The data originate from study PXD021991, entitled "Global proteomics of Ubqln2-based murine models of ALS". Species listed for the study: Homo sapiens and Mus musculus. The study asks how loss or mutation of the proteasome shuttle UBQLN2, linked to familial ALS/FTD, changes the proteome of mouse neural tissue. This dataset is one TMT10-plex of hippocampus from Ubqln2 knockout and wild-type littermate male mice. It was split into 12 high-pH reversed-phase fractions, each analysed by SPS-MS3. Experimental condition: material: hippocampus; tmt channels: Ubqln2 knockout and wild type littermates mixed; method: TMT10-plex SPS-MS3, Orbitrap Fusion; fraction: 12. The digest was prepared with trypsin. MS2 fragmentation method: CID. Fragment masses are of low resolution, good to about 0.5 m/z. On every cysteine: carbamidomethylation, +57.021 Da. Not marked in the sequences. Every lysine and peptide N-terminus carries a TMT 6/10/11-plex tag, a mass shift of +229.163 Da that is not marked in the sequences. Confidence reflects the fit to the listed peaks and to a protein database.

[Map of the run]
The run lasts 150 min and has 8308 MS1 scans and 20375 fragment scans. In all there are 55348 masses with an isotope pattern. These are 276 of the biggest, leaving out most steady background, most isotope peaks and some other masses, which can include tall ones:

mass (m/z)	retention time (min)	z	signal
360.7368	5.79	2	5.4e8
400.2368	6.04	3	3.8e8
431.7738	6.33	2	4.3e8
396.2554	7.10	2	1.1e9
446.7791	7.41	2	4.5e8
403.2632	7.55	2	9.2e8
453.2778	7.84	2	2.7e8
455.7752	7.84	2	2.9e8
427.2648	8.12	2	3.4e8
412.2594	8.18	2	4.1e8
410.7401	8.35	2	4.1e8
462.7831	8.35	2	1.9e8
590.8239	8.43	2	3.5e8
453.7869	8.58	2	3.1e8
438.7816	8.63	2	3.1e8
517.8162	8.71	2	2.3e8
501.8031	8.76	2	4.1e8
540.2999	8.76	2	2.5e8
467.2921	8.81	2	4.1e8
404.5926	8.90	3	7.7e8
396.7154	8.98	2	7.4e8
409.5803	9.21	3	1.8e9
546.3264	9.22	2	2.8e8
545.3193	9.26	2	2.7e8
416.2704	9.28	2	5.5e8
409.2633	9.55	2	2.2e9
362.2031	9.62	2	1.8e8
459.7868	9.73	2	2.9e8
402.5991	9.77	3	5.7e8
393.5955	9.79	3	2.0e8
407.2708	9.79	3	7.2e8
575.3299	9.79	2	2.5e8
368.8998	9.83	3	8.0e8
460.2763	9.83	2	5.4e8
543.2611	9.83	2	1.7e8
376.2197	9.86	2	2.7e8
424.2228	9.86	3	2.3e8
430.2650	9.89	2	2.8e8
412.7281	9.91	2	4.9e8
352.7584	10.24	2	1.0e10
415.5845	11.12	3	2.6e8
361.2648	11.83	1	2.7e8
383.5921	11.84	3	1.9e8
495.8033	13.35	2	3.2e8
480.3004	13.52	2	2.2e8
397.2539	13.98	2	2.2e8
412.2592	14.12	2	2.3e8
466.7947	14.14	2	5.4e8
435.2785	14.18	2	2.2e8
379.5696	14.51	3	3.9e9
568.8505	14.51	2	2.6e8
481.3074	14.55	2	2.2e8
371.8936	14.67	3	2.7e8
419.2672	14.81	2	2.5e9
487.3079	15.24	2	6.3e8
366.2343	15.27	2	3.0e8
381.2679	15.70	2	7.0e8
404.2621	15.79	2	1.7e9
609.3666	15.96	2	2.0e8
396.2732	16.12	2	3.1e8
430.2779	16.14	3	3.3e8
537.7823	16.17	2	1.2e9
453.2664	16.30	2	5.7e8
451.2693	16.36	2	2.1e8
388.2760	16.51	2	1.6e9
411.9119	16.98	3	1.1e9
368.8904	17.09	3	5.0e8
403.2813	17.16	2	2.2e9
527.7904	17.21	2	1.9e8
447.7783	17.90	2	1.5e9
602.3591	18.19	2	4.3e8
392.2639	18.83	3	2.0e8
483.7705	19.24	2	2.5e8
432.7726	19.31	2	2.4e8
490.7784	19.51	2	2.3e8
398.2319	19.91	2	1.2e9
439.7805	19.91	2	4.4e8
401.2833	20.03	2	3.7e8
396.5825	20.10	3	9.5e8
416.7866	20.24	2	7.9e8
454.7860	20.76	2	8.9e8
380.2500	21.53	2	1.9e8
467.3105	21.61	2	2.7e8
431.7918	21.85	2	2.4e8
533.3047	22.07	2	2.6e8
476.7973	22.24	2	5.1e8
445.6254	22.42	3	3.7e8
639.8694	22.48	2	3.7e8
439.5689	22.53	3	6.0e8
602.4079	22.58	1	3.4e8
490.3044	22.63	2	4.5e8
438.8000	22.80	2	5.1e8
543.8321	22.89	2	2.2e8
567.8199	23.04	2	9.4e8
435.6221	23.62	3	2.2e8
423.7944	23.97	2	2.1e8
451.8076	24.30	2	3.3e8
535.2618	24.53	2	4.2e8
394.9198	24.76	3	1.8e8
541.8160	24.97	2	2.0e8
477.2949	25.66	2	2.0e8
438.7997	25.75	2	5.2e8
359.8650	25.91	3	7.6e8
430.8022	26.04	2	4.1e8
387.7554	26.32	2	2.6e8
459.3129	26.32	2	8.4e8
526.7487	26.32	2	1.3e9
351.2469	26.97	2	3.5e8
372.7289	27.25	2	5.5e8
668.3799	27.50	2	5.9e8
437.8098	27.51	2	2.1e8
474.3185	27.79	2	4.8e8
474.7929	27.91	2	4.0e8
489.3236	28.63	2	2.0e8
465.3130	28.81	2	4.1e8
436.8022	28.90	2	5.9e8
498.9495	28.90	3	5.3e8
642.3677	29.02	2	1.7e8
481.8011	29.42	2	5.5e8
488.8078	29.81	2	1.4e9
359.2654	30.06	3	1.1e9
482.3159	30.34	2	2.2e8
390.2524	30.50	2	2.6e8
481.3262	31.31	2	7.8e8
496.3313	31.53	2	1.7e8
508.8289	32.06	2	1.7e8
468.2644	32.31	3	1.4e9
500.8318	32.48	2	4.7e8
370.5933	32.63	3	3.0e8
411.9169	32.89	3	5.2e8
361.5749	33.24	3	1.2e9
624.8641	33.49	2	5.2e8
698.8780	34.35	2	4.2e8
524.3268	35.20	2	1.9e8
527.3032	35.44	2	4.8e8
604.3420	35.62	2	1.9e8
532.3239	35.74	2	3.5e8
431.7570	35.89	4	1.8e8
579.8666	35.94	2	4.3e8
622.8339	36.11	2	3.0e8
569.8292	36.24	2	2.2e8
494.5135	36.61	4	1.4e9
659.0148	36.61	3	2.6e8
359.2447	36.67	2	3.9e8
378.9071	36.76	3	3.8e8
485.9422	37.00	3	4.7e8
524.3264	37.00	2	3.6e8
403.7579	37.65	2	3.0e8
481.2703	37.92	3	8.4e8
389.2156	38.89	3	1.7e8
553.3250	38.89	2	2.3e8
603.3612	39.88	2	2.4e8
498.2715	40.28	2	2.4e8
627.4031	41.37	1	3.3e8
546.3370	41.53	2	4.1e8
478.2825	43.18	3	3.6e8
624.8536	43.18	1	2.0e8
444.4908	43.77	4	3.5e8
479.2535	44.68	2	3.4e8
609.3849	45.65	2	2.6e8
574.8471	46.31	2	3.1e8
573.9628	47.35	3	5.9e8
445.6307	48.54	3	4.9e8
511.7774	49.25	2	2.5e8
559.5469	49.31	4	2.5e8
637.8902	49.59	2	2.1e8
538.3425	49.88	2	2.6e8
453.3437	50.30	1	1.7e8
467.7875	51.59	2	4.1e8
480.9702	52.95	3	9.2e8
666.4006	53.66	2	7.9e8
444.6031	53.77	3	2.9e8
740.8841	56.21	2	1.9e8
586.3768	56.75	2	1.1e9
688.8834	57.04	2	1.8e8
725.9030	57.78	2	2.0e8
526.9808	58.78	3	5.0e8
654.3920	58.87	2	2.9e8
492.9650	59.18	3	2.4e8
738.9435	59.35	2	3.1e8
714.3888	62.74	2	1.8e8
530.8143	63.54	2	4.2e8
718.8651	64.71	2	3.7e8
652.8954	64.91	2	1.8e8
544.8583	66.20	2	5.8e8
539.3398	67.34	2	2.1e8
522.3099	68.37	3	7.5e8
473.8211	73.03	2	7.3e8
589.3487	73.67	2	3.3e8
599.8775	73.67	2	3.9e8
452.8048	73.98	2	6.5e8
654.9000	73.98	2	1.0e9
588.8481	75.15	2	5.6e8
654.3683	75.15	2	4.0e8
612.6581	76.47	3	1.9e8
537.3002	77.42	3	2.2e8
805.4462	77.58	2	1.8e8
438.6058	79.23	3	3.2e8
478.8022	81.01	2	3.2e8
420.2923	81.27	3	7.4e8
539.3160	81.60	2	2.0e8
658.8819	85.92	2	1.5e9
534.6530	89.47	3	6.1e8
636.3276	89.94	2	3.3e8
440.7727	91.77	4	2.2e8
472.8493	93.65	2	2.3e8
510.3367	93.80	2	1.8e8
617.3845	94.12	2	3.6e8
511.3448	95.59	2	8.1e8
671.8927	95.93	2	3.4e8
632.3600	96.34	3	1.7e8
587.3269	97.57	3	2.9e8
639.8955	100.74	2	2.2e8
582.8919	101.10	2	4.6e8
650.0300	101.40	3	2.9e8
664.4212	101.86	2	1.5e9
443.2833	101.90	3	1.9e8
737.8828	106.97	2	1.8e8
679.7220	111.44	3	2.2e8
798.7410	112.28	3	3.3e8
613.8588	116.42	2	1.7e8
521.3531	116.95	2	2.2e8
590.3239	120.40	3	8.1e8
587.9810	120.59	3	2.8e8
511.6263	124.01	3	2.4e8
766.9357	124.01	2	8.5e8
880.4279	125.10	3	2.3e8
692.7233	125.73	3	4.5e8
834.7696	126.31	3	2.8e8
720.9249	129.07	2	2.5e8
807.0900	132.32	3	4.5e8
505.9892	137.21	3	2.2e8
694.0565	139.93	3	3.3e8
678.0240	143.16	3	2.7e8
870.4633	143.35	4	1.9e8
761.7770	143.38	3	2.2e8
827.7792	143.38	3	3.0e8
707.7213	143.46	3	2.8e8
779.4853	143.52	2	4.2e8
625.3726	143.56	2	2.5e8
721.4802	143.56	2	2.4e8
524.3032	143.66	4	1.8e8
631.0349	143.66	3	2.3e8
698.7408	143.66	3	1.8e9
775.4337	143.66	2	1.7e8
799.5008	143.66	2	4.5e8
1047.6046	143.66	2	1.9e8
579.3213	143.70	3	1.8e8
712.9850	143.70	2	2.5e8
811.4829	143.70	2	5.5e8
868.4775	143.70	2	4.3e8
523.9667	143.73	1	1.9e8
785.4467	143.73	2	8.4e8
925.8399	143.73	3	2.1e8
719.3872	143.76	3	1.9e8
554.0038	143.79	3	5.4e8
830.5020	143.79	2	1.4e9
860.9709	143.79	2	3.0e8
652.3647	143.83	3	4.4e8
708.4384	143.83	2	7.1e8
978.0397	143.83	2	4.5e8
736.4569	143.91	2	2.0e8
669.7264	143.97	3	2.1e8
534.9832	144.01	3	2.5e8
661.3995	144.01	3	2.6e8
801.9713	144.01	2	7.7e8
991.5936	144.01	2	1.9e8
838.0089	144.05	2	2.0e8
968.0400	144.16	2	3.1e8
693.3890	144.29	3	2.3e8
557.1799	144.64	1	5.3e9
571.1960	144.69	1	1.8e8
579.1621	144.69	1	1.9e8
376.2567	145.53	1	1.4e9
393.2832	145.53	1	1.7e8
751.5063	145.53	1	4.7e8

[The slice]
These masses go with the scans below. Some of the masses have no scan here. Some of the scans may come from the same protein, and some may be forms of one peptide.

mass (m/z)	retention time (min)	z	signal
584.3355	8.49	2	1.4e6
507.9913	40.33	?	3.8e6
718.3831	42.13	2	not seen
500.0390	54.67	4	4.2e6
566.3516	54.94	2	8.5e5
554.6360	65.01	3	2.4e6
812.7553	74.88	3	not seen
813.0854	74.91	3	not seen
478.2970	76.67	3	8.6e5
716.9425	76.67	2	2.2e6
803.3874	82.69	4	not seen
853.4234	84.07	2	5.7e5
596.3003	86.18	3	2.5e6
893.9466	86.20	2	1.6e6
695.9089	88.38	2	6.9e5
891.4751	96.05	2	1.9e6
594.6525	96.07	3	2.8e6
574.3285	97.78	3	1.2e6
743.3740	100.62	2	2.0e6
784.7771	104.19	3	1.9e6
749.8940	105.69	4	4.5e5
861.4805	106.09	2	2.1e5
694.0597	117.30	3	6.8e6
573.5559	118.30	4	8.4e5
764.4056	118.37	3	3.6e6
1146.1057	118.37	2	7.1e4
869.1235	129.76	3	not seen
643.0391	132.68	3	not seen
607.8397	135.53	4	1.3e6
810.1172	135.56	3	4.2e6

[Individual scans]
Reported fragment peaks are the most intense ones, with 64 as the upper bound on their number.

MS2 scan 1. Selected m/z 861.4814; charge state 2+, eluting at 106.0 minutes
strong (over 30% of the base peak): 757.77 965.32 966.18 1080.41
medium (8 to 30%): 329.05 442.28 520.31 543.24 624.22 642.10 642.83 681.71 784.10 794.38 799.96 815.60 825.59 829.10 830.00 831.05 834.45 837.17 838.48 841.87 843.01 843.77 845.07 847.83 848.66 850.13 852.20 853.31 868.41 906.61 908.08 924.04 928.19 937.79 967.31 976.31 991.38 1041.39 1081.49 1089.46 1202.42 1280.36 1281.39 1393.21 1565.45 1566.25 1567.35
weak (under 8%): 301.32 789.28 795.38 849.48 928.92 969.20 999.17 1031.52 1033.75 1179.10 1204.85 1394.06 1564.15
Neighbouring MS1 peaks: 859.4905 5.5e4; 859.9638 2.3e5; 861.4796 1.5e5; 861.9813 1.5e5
Suggested sequence: not identified

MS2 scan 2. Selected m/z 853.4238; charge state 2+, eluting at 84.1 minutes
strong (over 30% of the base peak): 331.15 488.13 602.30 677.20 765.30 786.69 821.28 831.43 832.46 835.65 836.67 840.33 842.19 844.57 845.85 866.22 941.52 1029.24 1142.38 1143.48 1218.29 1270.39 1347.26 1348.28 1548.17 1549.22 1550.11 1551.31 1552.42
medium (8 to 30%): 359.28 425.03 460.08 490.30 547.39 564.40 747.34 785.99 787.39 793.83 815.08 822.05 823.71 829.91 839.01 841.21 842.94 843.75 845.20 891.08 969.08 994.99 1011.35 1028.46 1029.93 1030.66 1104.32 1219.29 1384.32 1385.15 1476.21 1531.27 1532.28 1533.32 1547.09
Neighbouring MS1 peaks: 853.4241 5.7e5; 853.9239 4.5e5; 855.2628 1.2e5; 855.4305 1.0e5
Suggested sequence: EENYTYIQNFR
How sure: 99%
Fragment ions: y5+ = 677.20, y6+ = 840.33, y7+ = 941.52, y8+ = 1104.32, y9+ = 1218.29, y10+ = 1347.26, b1+ = 359.28, b2+ = 488.13, b3+ = 602.30, b4+ = 765.30, b5+ = 866.22, b6+ = 1029.24, b7+ = 1142.38, b8+ = 1270.39, b9+ = 1384.32, b4-H2O+ = 747.34, b6-H2O+ = 1011.35, a1+ = 331.15, a2+ = 460.08, precursor-H2O++ = 844.57, y6+ isotope = 841.21, b7+ isotope = 1143.48, y9+ isotope = 1219.29, y10+ isotope = 1348.28, b9+ isotope = 1385.15

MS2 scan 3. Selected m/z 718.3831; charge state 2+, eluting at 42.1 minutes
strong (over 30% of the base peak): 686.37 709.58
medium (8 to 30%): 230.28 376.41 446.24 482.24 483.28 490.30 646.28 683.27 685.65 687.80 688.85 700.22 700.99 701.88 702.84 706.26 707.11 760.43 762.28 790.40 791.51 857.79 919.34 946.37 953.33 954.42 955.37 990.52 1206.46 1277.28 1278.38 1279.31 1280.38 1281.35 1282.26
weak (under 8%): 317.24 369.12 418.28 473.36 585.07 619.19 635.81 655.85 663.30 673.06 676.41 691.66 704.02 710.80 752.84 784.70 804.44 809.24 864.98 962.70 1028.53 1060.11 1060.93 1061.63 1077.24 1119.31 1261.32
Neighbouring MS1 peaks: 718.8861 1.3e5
Suggested sequence: SEAENWNK
How sure: 99%
Fragment ions: y2+ = 490.30, y3+ = 676.41, y4+ = 790.40, y5+ = 919.34, y6+ = 990.52, b1+ = 317.24, b2+ = 446.24, b4+ = 646.28, b5+ = 760.43, b6+ = 946.37, y2-NH3+ = 473.36, a2+ = 418.28, precursor-H2O++ = 709.58, y4+ isotope = 791.51

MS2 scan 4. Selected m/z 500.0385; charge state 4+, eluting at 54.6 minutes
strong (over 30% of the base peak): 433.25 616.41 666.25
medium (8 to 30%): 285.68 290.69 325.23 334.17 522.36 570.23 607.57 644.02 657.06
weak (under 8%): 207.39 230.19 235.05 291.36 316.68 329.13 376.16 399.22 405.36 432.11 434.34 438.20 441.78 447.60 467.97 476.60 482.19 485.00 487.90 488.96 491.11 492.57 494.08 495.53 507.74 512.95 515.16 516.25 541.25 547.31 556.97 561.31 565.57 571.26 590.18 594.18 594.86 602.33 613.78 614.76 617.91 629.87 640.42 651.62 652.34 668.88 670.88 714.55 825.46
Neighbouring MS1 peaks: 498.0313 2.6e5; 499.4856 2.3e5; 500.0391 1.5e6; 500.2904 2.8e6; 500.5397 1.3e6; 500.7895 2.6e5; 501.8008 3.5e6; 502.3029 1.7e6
Suggested sequence: SPSRPFQTTVPHGK
How sure: 99%
Fragment ions: y1+ = 376.16, y2+ = 433.25, y3+ = 570.23, y3++ = 285.68, y4++ = 334.17, y10++ = 670.88, b9++ = 616.41, b10++ = 666.25, b12+++ = 522.36, b10-H2O++ or b4+ = 657.06, y3+ isotope = 571.26

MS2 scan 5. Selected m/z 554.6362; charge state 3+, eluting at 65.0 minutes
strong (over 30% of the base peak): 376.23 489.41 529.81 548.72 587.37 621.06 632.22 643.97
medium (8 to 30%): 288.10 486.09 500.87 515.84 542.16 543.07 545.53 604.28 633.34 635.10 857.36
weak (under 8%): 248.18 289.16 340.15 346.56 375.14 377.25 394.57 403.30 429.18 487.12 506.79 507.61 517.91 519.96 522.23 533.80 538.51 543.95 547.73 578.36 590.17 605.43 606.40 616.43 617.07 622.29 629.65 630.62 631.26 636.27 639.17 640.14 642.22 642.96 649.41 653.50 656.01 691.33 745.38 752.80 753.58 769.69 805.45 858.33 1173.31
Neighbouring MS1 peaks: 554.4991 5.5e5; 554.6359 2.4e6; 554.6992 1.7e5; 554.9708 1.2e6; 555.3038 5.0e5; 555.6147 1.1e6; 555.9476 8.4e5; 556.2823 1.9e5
Suggested sequence: CELPQNSDIK
How sure: 99%
Fragment ions: y1+ = 376.23, y2+ = 489.41, y3+ = 604.28, y4+ = 691.33, y5+ = 805.45, y5++ = 403.30, y7++ = 515.84, b3+ = 632.22, b5+ = 857.36, b5++ = 429.18, b6++ = 486.09, b7++ = 529.81, b8++ = 587.37, b9++ = 643.97, b9-H2O++ or b9-NH3++ = 635.10, precursor-H2O+++ = 548.72, y1+ isotope = 377.25, y3+ isotope = 605.43, b3+ isotope = 633.34, b5+ isotope = 858.33

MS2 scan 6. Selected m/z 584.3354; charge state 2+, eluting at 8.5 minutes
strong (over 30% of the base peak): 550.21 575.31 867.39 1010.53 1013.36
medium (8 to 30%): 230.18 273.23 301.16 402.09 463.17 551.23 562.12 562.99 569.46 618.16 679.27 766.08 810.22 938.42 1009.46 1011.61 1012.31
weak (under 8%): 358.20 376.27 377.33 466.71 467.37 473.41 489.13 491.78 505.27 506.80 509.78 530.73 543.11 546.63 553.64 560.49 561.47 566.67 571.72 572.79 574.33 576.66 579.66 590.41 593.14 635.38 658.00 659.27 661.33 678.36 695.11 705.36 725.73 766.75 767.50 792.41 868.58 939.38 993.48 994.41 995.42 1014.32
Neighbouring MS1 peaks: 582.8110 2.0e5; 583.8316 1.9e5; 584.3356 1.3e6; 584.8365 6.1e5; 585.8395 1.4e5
Suggested sequence: ATSESSK
How sure: 99%
Fragment ions: y1+ = 376.27, y2+ = 463.17, y3+ = 550.21, y4+ = 679.27, y6+ = 867.39, b1+ = 301.16, b2+ = 402.09, b3+ = 489.13, b4+ = 618.16, b5+ = 705.36, b6+ = 792.41, y1-H2O+ = 358.20, y4-H2O+ = 661.33, a1+ = 273.23, precursor-H2O++ = 575.31, y6+ isotope = 868.58

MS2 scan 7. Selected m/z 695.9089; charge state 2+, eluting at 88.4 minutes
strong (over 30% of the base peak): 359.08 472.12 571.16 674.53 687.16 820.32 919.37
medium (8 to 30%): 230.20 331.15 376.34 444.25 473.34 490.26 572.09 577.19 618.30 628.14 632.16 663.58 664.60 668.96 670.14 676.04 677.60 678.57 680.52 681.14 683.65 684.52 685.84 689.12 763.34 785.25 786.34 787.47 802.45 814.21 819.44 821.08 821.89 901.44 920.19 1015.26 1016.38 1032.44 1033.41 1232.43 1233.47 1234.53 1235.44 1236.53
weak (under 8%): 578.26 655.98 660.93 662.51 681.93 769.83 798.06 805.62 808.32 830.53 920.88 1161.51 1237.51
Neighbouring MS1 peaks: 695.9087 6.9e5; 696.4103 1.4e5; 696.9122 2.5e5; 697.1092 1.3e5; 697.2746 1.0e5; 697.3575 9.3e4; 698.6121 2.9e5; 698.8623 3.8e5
Suggested sequence: EIVGWSNK
How sure: 99%
Fragment ions: y2+ = 490.26, y3+ = 577.19, y4+ = 763.34, y5+ = 820.32, y6+ = 919.37, y7+ = 1032.44, b1+ = 359.08, b2+ = 472.12, b3+ = 571.16, b4+ = 628.14, b5+ = 814.21, b6+ = 901.44, b7+ = 1015.26, a1+ = 331.15, a2+ = 444.25, a5+ = 786.34, precursor-H2O++ = 687.16, b3+ isotope = 572.09, y3+ isotope = 578.26, y6+ isotope = 920.19, b7+ isotope = 1016.38

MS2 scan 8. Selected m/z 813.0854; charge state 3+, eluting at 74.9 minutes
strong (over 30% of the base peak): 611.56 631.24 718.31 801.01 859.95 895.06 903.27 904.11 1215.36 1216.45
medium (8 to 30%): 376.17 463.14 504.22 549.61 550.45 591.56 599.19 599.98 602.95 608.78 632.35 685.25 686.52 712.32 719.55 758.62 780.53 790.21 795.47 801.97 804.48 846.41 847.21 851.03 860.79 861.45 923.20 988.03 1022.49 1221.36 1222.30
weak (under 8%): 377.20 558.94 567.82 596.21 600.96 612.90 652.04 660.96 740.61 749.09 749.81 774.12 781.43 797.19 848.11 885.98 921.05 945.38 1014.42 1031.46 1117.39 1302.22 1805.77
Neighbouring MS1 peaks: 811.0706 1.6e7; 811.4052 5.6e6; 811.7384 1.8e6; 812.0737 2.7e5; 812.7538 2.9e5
Suggested sequence: DALGVESNTVSCQQSPASK picked at isotope +1
How sure: 85%
Close rivals: DALGVESN(+0.98)TVSCQQSPASK 5%
Fragment ions (top candidate): y1+ = 376.17, y2+ = 463.14, y4+ = 631.24, y5+ = 718.31, y6+ = 846.41, y8++ = 567.82, y9+ = 1221.36, y9++ = 611.56, y10++ = 660.96, b5+ = 685.25, b10+ = 1215.36, b10++ = 608.78, b14++ = 859.95, b15+ = 1805.77, b15++ = 903.27, y8-NH3+ = 1117.39, y16-H2O++ = 945.38, b9-H2O++ = 549.61, b10-H2O++ = 599.19, b14-H2O++ = 851.03, y4+ isotope = 632.35, y9+ isotope = 1222.30

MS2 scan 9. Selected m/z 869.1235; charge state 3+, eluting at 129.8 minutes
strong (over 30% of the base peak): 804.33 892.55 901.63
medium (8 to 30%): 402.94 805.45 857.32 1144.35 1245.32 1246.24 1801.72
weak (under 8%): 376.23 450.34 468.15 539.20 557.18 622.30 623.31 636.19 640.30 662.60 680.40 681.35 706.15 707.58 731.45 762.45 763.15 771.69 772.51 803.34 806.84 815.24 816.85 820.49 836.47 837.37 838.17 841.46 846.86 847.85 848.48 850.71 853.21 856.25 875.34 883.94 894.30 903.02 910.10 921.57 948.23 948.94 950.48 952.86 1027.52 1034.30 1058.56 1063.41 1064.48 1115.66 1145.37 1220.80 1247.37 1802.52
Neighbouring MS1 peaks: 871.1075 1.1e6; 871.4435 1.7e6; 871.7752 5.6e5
Suggested sequence: CVACNNPVTPSLSTAPPSFK
How sure: 90%
Fragment ions: y1+ = 376.23, y5+ = 804.33, y5++ = 402.94, y6+ = 875.34, y8+ = 1063.41, y12++ = 731.45, b6+ = 948.23, b8+ = 1144.35, b9+ = 1245.32, b13++ = 815.24, b15+ = 1801.72, b15++ = 901.63, y6-H2O+ = 857.32, b15-H2O++ = 892.55, y5+ isotope = 805.45, y8+ isotope = 1064.48, b8+ isotope = 1145.37, b9+ isotope = 1246.24

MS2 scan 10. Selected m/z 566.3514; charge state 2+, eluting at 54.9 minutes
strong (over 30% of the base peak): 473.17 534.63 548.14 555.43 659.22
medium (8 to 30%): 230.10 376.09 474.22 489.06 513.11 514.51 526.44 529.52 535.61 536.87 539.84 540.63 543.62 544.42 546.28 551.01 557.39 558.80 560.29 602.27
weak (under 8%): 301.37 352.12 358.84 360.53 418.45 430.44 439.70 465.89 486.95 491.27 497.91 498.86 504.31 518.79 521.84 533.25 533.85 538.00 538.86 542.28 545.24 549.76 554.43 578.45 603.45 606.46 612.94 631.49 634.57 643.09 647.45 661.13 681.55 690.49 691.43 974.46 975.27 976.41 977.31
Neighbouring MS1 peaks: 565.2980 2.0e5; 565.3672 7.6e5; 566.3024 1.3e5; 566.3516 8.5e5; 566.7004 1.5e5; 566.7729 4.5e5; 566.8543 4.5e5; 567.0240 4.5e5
Suggested sequence: GMAAVPK
How sure: 95%
Fragment ions: y1+ = 376.09, y2+ = 473.17, b3+ = 489.06, b4+ = 560.29, b5+ = 659.22, precursor-H2O++ = 557.39, y2+ isotope = 474.22

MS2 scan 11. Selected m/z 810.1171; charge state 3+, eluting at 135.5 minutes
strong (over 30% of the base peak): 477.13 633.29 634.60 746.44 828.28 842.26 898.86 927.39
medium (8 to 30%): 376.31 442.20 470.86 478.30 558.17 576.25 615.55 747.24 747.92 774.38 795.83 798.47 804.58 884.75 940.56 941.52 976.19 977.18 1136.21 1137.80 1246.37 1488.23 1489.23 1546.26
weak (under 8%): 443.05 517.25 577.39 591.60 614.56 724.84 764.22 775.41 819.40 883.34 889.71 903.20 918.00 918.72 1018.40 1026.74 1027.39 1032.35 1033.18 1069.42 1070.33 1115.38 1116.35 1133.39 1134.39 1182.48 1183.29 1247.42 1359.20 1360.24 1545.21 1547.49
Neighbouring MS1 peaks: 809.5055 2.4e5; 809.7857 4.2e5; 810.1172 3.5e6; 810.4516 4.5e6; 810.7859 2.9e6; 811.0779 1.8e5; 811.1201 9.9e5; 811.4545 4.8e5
Suggested sequence: TGETGVEETILEGHLGVTK
How sure: 99%
Fragment ions: y1+ = 376.31, y2+ = 477.13, y3+ = 576.25, y4+ = 633.29, y5+ = 746.44, y6+ = 883.34, y6++ = 442.20, y7+ = 940.56, y7++ = 470.86, y8+ = 1069.42, y9+ = 1182.48, y13++ = 828.28, b3+ = 517.25, b6+ = 774.38, b8+ = 1032.35, b9+ = 1133.39, b10+ = 1246.37, b14++ = 842.26, b15++ = 898.86, b16++ = 927.39, b16-H2O++ = 918.00, b9-H2O++ or y3-H2O+ = 558.17, y2+ isotope = 478.30, y3+ isotope = 577.39, b6+ isotope = 775.41, y7+ isotope = 941.52, y8+ isotope = 1070.33, b9+ isotope = 1134.39, y9+ isotope = 1183.29, b10+ isotope = 1247.42

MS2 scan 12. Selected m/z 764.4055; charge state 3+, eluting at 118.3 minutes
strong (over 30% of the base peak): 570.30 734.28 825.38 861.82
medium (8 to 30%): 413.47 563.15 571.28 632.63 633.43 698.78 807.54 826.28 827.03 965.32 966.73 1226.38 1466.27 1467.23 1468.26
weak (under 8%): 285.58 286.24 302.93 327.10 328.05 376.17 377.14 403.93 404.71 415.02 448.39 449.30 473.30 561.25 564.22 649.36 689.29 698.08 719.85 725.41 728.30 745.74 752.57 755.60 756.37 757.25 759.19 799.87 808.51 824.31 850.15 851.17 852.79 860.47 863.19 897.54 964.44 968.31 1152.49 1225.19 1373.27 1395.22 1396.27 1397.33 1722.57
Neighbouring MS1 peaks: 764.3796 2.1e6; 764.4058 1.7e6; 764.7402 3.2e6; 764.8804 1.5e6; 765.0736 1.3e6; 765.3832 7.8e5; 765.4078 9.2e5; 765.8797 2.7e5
Suggested sequence: SQEYLLDEGMAPGTPPK
How sure: 90%
Fragment ions: y1+ = 376.17, y2+ = 473.30, y3+ = 570.30, y3++ = 285.58, y5+ = 728.30, y6+ = 825.38, y6++ = 413.47, b9++ = 632.63, b10++ = 698.78, b11++ = 734.28, b14++ = 861.82, y6-H2O+ = 807.54, b10-H2O++ = 689.29, y3+ isotope = 571.28, y6+ isotope = 826.28

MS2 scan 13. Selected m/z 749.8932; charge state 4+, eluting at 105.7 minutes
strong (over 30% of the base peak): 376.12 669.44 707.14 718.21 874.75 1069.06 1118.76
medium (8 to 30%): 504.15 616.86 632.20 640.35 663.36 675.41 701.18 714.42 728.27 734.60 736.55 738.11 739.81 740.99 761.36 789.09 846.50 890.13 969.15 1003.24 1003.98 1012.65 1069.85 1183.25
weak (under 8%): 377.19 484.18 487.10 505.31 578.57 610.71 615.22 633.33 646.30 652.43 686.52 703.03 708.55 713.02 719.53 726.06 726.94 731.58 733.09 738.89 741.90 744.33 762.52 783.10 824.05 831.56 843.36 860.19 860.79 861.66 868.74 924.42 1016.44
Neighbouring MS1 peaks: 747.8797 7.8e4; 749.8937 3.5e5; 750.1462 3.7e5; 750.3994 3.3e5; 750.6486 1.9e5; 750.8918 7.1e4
Suggested sequence: VSATERPADFTTDASSASLVEQQK
How sure: 99%
Fragment ions: y1+ = 376.12, y2+ = 504.15, y3+ = 632.20, y4+ = 761.36, b14++ = 846.50, b17++ = 969.15, b18++ = 1012.65, b19++ = 1069.06, b20++ = 1118.76, b21++ = 1183.25, y3-NH3+ = 615.22, y5-NH3+ = 843.36, b15++ or y23+++ = 890.13, b18-NH3++ or b18-H2O++ = 1003.98, y1+ isotope = 377.19, y2+ isotope = 505.31, y3+ isotope = 633.33, y4+ isotope = 762.52

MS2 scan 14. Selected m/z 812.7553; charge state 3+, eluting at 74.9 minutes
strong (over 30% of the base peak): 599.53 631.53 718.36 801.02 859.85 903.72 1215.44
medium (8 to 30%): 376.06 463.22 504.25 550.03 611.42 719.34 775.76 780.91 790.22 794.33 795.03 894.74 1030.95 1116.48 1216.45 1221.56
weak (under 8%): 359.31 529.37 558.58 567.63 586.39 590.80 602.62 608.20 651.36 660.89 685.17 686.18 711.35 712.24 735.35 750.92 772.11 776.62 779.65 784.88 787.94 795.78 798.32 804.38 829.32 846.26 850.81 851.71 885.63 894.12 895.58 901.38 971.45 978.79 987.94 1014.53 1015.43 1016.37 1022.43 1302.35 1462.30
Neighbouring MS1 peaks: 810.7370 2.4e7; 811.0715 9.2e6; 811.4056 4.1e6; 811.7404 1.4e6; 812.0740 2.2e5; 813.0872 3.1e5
Suggested sequence: DALGVESNTVSCQQSPASK
How sure: 99%
Fragment ions: y1+ = 376.06, y2+ = 463.22, y4+ = 631.53, y5+ = 718.36, y6+ = 846.26, y9+ = 1221.56, y9++ = 611.42, y10++ = 660.89, y11++ = 711.35, b3+ = 529.37, b4+ = 586.39, b5+ = 685.17, b7+ = 901.38, b8+ = 1015.43, b9+ = 1116.48, b10+ = 1215.44, b10++ = 608.20, b14++ = 859.85, b15++ = 903.72, b18++ = 1030.95, b9-H2O++ = 550.03, b10-H2O++ = 599.53, y5+ isotope = 719.34, b8+ isotope = 1016.37, b10+ isotope = 1216.45

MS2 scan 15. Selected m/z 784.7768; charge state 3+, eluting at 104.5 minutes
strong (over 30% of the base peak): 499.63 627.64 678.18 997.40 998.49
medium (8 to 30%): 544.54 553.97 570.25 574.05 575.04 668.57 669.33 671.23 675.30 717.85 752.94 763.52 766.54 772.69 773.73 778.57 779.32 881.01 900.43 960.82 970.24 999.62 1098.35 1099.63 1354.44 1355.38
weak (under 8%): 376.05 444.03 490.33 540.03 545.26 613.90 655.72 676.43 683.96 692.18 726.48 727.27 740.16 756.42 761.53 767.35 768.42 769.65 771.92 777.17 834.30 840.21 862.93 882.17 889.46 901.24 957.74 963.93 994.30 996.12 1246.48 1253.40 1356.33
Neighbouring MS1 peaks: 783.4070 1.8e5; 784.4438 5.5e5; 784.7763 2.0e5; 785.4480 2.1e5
Suggested sequence: QVLPSGASHFTPPQTPTK picked at isotope +1
How sure: 99%
Fragment ions: y1+ = 376.05, y3+ = 574.05, y4+ = 675.30, y6+ = 900.43, y7+ = 997.40, y7++ = 499.63, y8+ = 1098.35, b3+ = 570.25, b9++ = 553.97, b10+ = 1253.40, b10++ = 627.64, b11+ = 1354.44, b11++ = 678.18, b15++ = 889.46, b9-H2O++ = 544.54, b11-H2O++ = 668.57, b12-NH3++ or b12-H2O++ = 717.85, precursor-H2O+++ = 778.57, y4+ isotope = 676.43, y6+ isotope = 901.24, b11+ isotope = 1355.38

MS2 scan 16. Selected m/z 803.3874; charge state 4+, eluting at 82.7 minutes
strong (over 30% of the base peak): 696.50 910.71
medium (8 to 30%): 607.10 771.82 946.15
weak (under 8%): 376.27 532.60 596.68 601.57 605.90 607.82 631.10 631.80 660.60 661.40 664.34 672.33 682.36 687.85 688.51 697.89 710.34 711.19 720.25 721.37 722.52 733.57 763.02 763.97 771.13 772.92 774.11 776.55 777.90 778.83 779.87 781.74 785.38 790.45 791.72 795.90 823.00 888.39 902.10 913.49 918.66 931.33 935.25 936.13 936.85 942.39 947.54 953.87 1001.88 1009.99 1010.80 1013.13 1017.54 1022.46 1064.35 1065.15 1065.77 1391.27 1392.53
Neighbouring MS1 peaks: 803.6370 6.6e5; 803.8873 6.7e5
Suggested sequence: TELFSQEQQAPDPSQGAPNTNHNLDSR
How sure: 60%
Close rivals: another sequence or form 40%
Fragment ions: y17++ = 910.71, y17+++ = 607.10, y18++ = 946.15, y18+++ = 631.10, y19++ = 1009.99, b4+ = 720.25, b6+ = 935.25, b7+ = 1064.35, b10++ = 696.50, b6+ isotope = 936.13

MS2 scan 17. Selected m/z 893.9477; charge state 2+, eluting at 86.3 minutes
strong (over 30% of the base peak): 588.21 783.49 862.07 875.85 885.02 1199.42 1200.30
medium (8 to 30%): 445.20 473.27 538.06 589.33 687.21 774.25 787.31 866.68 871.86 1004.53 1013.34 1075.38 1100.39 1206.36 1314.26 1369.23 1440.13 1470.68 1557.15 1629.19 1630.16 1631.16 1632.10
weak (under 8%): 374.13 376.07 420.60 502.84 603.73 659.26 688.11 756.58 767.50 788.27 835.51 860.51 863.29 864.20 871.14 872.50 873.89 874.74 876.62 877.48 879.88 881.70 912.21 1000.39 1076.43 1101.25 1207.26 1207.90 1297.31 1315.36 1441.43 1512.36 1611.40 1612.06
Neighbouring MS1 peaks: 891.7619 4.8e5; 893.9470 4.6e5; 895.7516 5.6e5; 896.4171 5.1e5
Suggested sequence: SGVDVSTEAMYAATR
How sure: 99%
Fragment ions: y7+ = 783.49, y8+ = 912.21, y9+ = 1013.34, y10+ = 1100.39, y11+ = 1199.42, y12+ = 1314.26, y14+ = 1470.68, b2+ = 374.13, b3+ = 473.27, b4+ = 588.21, b5+ = 687.21, b6+ = 774.25, b8+ = 1004.53, b9+ = 1075.38, b10+ = 1206.36, y12-NH3+ = 1297.31, a3+ = 445.20, a5+ = 659.26, precursor-H2O++ = 885.02, b4+ isotope = 589.33, b5+ isotope = 688.11, b9+ isotope = 1076.43, y10+ isotope = 1101.25, y11+ isotope = 1200.30, b10+ isotope = 1207.26, y12+ isotope = 1315.36

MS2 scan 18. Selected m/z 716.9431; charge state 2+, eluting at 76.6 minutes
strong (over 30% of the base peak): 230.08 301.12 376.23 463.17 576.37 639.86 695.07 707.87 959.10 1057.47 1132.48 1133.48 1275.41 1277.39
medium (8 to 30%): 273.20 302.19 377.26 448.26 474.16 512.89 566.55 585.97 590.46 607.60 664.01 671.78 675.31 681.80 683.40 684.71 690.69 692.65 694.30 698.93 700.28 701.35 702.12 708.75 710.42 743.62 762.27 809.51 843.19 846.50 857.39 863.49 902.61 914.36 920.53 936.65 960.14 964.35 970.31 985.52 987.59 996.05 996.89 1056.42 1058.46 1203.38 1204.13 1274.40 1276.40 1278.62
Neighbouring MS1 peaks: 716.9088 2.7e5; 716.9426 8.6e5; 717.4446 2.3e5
Suggested sequence: APATTSVLSK
How sure: 99%
Fragment ions: y1+ = 376.23, y2+ = 463.17, y3+ = 576.37, y4+ = 675.31, y5+ = 762.27, y6+ = 863.49, y7+ = 964.35, y9+ = 1132.48, b1+ = 301.12, b7+ = 857.39, b8+ = 970.31, b9+ = 1057.47, y6-NH3+ = 846.50, a1+ = 273.20, precursor-H2O++ = 707.87, b9+ isotope = 1058.46, y9+ isotope = 1133.48

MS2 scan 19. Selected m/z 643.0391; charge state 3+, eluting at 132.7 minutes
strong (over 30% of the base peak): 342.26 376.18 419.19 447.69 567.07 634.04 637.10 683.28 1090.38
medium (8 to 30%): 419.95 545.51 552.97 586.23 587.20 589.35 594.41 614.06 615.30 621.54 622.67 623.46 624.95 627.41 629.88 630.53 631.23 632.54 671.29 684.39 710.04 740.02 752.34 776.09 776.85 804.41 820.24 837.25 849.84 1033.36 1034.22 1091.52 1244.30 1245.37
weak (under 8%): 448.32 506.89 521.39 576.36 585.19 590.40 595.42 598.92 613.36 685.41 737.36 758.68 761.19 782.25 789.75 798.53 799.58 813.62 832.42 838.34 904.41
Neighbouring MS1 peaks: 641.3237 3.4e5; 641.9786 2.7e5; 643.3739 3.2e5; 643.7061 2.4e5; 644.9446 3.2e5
Suggested sequence: M(+15.99)LVSLDEGPGPPIK
How sure: 99%
Fragment ions: y1+ = 376.18, y3+ = 586.23, y4+ = 683.28, y4++ = 342.26, y6+ = 837.25, y6++ = 419.19, y7++ = 447.69, b3+ = 589.35, b6+ = 904.41, b7+ = 1033.36, b8+ = 1090.38, b8++ = 545.51, b9++ = 594.41, b10++ = 622.67, b11++ = 671.29, b9-H2O++ = 585.19, y13++ or b13++ = 776.09, precursor-H2O+++ = 637.10, y4+ isotope = 684.39, y6+ isotope = 838.34, b7+ isotope = 1034.22, b8+ isotope = 1091.52

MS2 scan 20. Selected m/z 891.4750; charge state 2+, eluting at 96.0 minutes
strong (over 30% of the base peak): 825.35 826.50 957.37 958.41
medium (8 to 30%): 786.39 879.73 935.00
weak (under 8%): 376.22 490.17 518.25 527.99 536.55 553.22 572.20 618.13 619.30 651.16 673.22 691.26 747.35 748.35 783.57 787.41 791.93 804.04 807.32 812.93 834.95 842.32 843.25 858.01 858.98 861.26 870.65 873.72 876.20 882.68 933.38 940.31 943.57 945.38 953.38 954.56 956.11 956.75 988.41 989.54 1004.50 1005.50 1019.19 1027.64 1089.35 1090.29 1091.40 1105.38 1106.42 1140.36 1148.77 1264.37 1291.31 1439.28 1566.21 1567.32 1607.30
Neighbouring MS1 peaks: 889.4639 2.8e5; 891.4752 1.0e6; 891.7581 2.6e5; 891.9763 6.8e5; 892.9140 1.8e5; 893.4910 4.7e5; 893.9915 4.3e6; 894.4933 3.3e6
Suggested sequence: QGIVQSDPPIPMDR
How sure: 90%
Fragment ions: y4+ = 518.25, y7+ = 825.35, b6+ = 842.32, b7+ = 957.37, y7-H2O+ = 807.32, y7+ isotope = 826.50, b7+ isotope = 958.41

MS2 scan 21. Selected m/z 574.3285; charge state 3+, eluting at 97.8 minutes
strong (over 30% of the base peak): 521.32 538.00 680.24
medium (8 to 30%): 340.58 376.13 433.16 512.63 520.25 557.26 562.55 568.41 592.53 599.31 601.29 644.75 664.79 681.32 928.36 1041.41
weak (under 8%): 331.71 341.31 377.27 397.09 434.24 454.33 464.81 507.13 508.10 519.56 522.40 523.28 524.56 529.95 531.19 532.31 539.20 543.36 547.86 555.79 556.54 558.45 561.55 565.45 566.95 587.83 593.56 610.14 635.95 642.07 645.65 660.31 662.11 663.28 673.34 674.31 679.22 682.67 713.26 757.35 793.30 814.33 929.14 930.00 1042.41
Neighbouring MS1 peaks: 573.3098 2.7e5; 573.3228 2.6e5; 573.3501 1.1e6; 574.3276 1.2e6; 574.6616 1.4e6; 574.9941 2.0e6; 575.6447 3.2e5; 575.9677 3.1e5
Suggested sequence: VITVDGNICSGK
How sure: 99%
Fragment ions: y1+ = 376.13, y2+ = 433.16, y3+ = 520.25, y4+ = 680.24, y4++ = 340.58, y5+ = 793.30, y5++ = 397.09, b3+ = 543.36, b5+ = 757.35, b6+ = 814.33, b7+ = 928.36, b8+ = 1041.41, b8++ = 521.32, b9++ = 601.29, b10++ = 644.75, b11++ = 673.34, precursor-H2O+++ = 568.41, y1+ isotope = 377.27, y2+ isotope = 434.24, y4+ isotope = 681.32, b8+ isotope = 1042.41

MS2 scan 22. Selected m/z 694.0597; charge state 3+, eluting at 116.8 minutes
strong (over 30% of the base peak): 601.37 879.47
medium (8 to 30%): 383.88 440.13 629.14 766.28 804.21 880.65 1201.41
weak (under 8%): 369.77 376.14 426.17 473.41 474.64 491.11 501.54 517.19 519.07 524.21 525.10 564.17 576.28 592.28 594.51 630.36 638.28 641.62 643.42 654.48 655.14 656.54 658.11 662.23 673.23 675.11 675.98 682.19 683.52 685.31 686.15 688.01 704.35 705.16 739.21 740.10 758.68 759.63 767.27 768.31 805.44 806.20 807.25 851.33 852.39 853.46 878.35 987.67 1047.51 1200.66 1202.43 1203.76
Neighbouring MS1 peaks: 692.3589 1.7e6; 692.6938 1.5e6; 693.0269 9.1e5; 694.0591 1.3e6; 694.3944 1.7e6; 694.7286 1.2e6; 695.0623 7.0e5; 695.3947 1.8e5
Suggested sequence: SLAQHIPGPGSIEGMK
How sure: 99%
Fragment ions: y1+ = 376.14, y3+ = 564.17, y8++ = 524.21, y10+ = 1201.41, y10++ = 601.37, b5+ = 766.28, b5++ = 383.88, b6+ = 879.47, b6++ = 440.13, y10-H2O++ = 592.28, b12-H2O++ = 685.31, precursor-H2O+++ = 688.01, b5+ isotope = 767.27, b6+ isotope = 880.65, y10+ isotope = 1202.43

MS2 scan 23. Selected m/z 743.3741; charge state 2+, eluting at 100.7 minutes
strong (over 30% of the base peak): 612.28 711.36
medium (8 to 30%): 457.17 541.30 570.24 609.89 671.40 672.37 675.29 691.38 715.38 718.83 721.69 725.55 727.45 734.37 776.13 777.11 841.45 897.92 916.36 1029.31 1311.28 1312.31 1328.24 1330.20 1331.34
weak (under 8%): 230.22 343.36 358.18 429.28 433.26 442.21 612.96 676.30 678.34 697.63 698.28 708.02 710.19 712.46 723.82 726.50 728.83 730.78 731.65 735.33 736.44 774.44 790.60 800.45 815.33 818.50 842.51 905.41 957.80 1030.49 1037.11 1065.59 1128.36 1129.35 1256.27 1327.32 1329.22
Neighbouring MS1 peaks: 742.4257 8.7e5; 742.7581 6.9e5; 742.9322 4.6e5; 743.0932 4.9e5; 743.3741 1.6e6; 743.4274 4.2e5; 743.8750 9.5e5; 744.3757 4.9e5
Suggested sequence: GAVLTFSCMDR
How sure: 99%
Fragment ions: y6+ = 815.33, y7+ = 916.36, y8+ = 1029.31, y9+ = 1128.36, b2+ = 358.18, b3+ = 457.17, b4+ = 570.24, b5+ = 671.40, b6+ = 818.50, b7+ = 905.41, b8+ = 1065.59, b10+ = 1311.28, b6-H2O+ = 800.45, a3+ = 429.28, precursor-H2O++ = 734.37, y8+ isotope = 1030.49, y9+ isotope = 1129.35, b10+ isotope = 1312.31

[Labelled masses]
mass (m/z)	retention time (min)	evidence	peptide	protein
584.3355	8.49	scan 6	ATSESSK	Wnk3
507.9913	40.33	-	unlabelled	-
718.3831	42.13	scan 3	SEAENWNK	Wnk3
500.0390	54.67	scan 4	SPSRPFQTTVPHGK	Stxbp5l
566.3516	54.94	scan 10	GMAAVPK	Gad1
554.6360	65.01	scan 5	CELPQNSDIK	Ranbp2
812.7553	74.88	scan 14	DALGVESNTVSCQQSPASK	Wnk3
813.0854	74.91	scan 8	DALGVESNTVSCQQSPASK picked at isotope +1 (modification uncertain)	Wnk3
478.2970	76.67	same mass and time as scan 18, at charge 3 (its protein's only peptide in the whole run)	APATTSVLSK	Mrtfa (rests on one peptide)
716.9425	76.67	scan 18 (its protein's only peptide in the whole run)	APATTSVLSK	Mrtfa (rests on one peptide)
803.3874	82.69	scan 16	TELFSQEQQAPDPSQGAPNTNHNLDSR (uncertain)	Dido1, if the peptide is right
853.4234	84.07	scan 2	EENYTYIQNFR	Inpp5b
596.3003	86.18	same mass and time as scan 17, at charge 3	SGVDVSTEAMYAATR	Qrsl1
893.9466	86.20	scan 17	SGVDVSTEAMYAATR	Qrsl1
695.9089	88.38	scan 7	EIVGWSNK	Gad1
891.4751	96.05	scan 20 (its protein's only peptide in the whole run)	QGIVQSDPPIPMDR	Gga3 (rests on one peptide)
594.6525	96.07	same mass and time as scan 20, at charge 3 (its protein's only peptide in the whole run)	QGIVQSDPPIPMDR	Gga3 (rests on one peptide)
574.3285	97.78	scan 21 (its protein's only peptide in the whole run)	VITVDGNICSGK	Ndufa10 (rests on one peptide)
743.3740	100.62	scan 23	GAVLTFSCMDR	Stxbp5l
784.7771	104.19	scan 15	QVLPSGASHFTPPQTPTK picked at isotope +1	Caskin1
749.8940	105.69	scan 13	VSATERPADFTTDASSASLVEQQK	Dido1
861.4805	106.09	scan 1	unlabelled	-
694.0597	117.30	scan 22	SLAQHIPGPGSIEGMK	Stxbp5l
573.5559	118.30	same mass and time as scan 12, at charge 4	SQEYLLDEGMAPGTPPK	Caskin1
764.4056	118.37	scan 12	SQEYLLDEGMAPGTPPK	Caskin1
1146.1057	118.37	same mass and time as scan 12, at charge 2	SQEYLLDEGMAPGTPPK	Caskin1
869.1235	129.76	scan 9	CVACNNPVTPSLSTAPPSFK	Ranbp2
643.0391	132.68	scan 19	M(+15.99)LVSLDEGPGPPIK	Usp9x (or a close relative)
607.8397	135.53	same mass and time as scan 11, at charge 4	TGETGVEETILEGHLGVTK	Usp9x
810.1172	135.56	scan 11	TGETGVEETILEGHLGVTK	Usp9x

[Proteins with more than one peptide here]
- Scans 3, 6, 8 and 14: 3 peptides of Serine/threonine-protein kinase WNK3 (Wnk3, Q80XP9). These scans cover residues 111-117, 1581-1599 and 1638-1645 of its 1757 residues.
- Scans 4, 22 and 23: 3 peptides of Syntaxin-binding protein 5-like (Stxbp5l, Q5DQR4). These scans cover residues 280-293, 893-903 and 1110-1125 of its 1185 residues.
- Scans 5 and 9: 2 peptides of E3 SUMO-protein ligase RanBP2 (Ranbp2, Q9ERU9). These scans cover residues 1518-1537 and 2415-2424 of its 3053 residues.
- Scans 7 and 10: 2 peptides of Glutamate decarboxylase 1 (Gad1, P48318). These scans cover residues 234-241 and 274-280 of its 593 residues.
- Scans 11 and 19: 2 peptides of Ubiquitin carboxyl-terminal hydrolase 9X (Usp9x, P70398). These scans cover residues 1417-1435 and 2206-2219 of its 2559 residues. 1 of the peptides could also come from a close relative.
- Scans 12 and 15: 2 peptides of Caskin-1 (Caskin1, Q6P9K8). These scans cover residues 728-744 and 769-786 of its 1431 residues.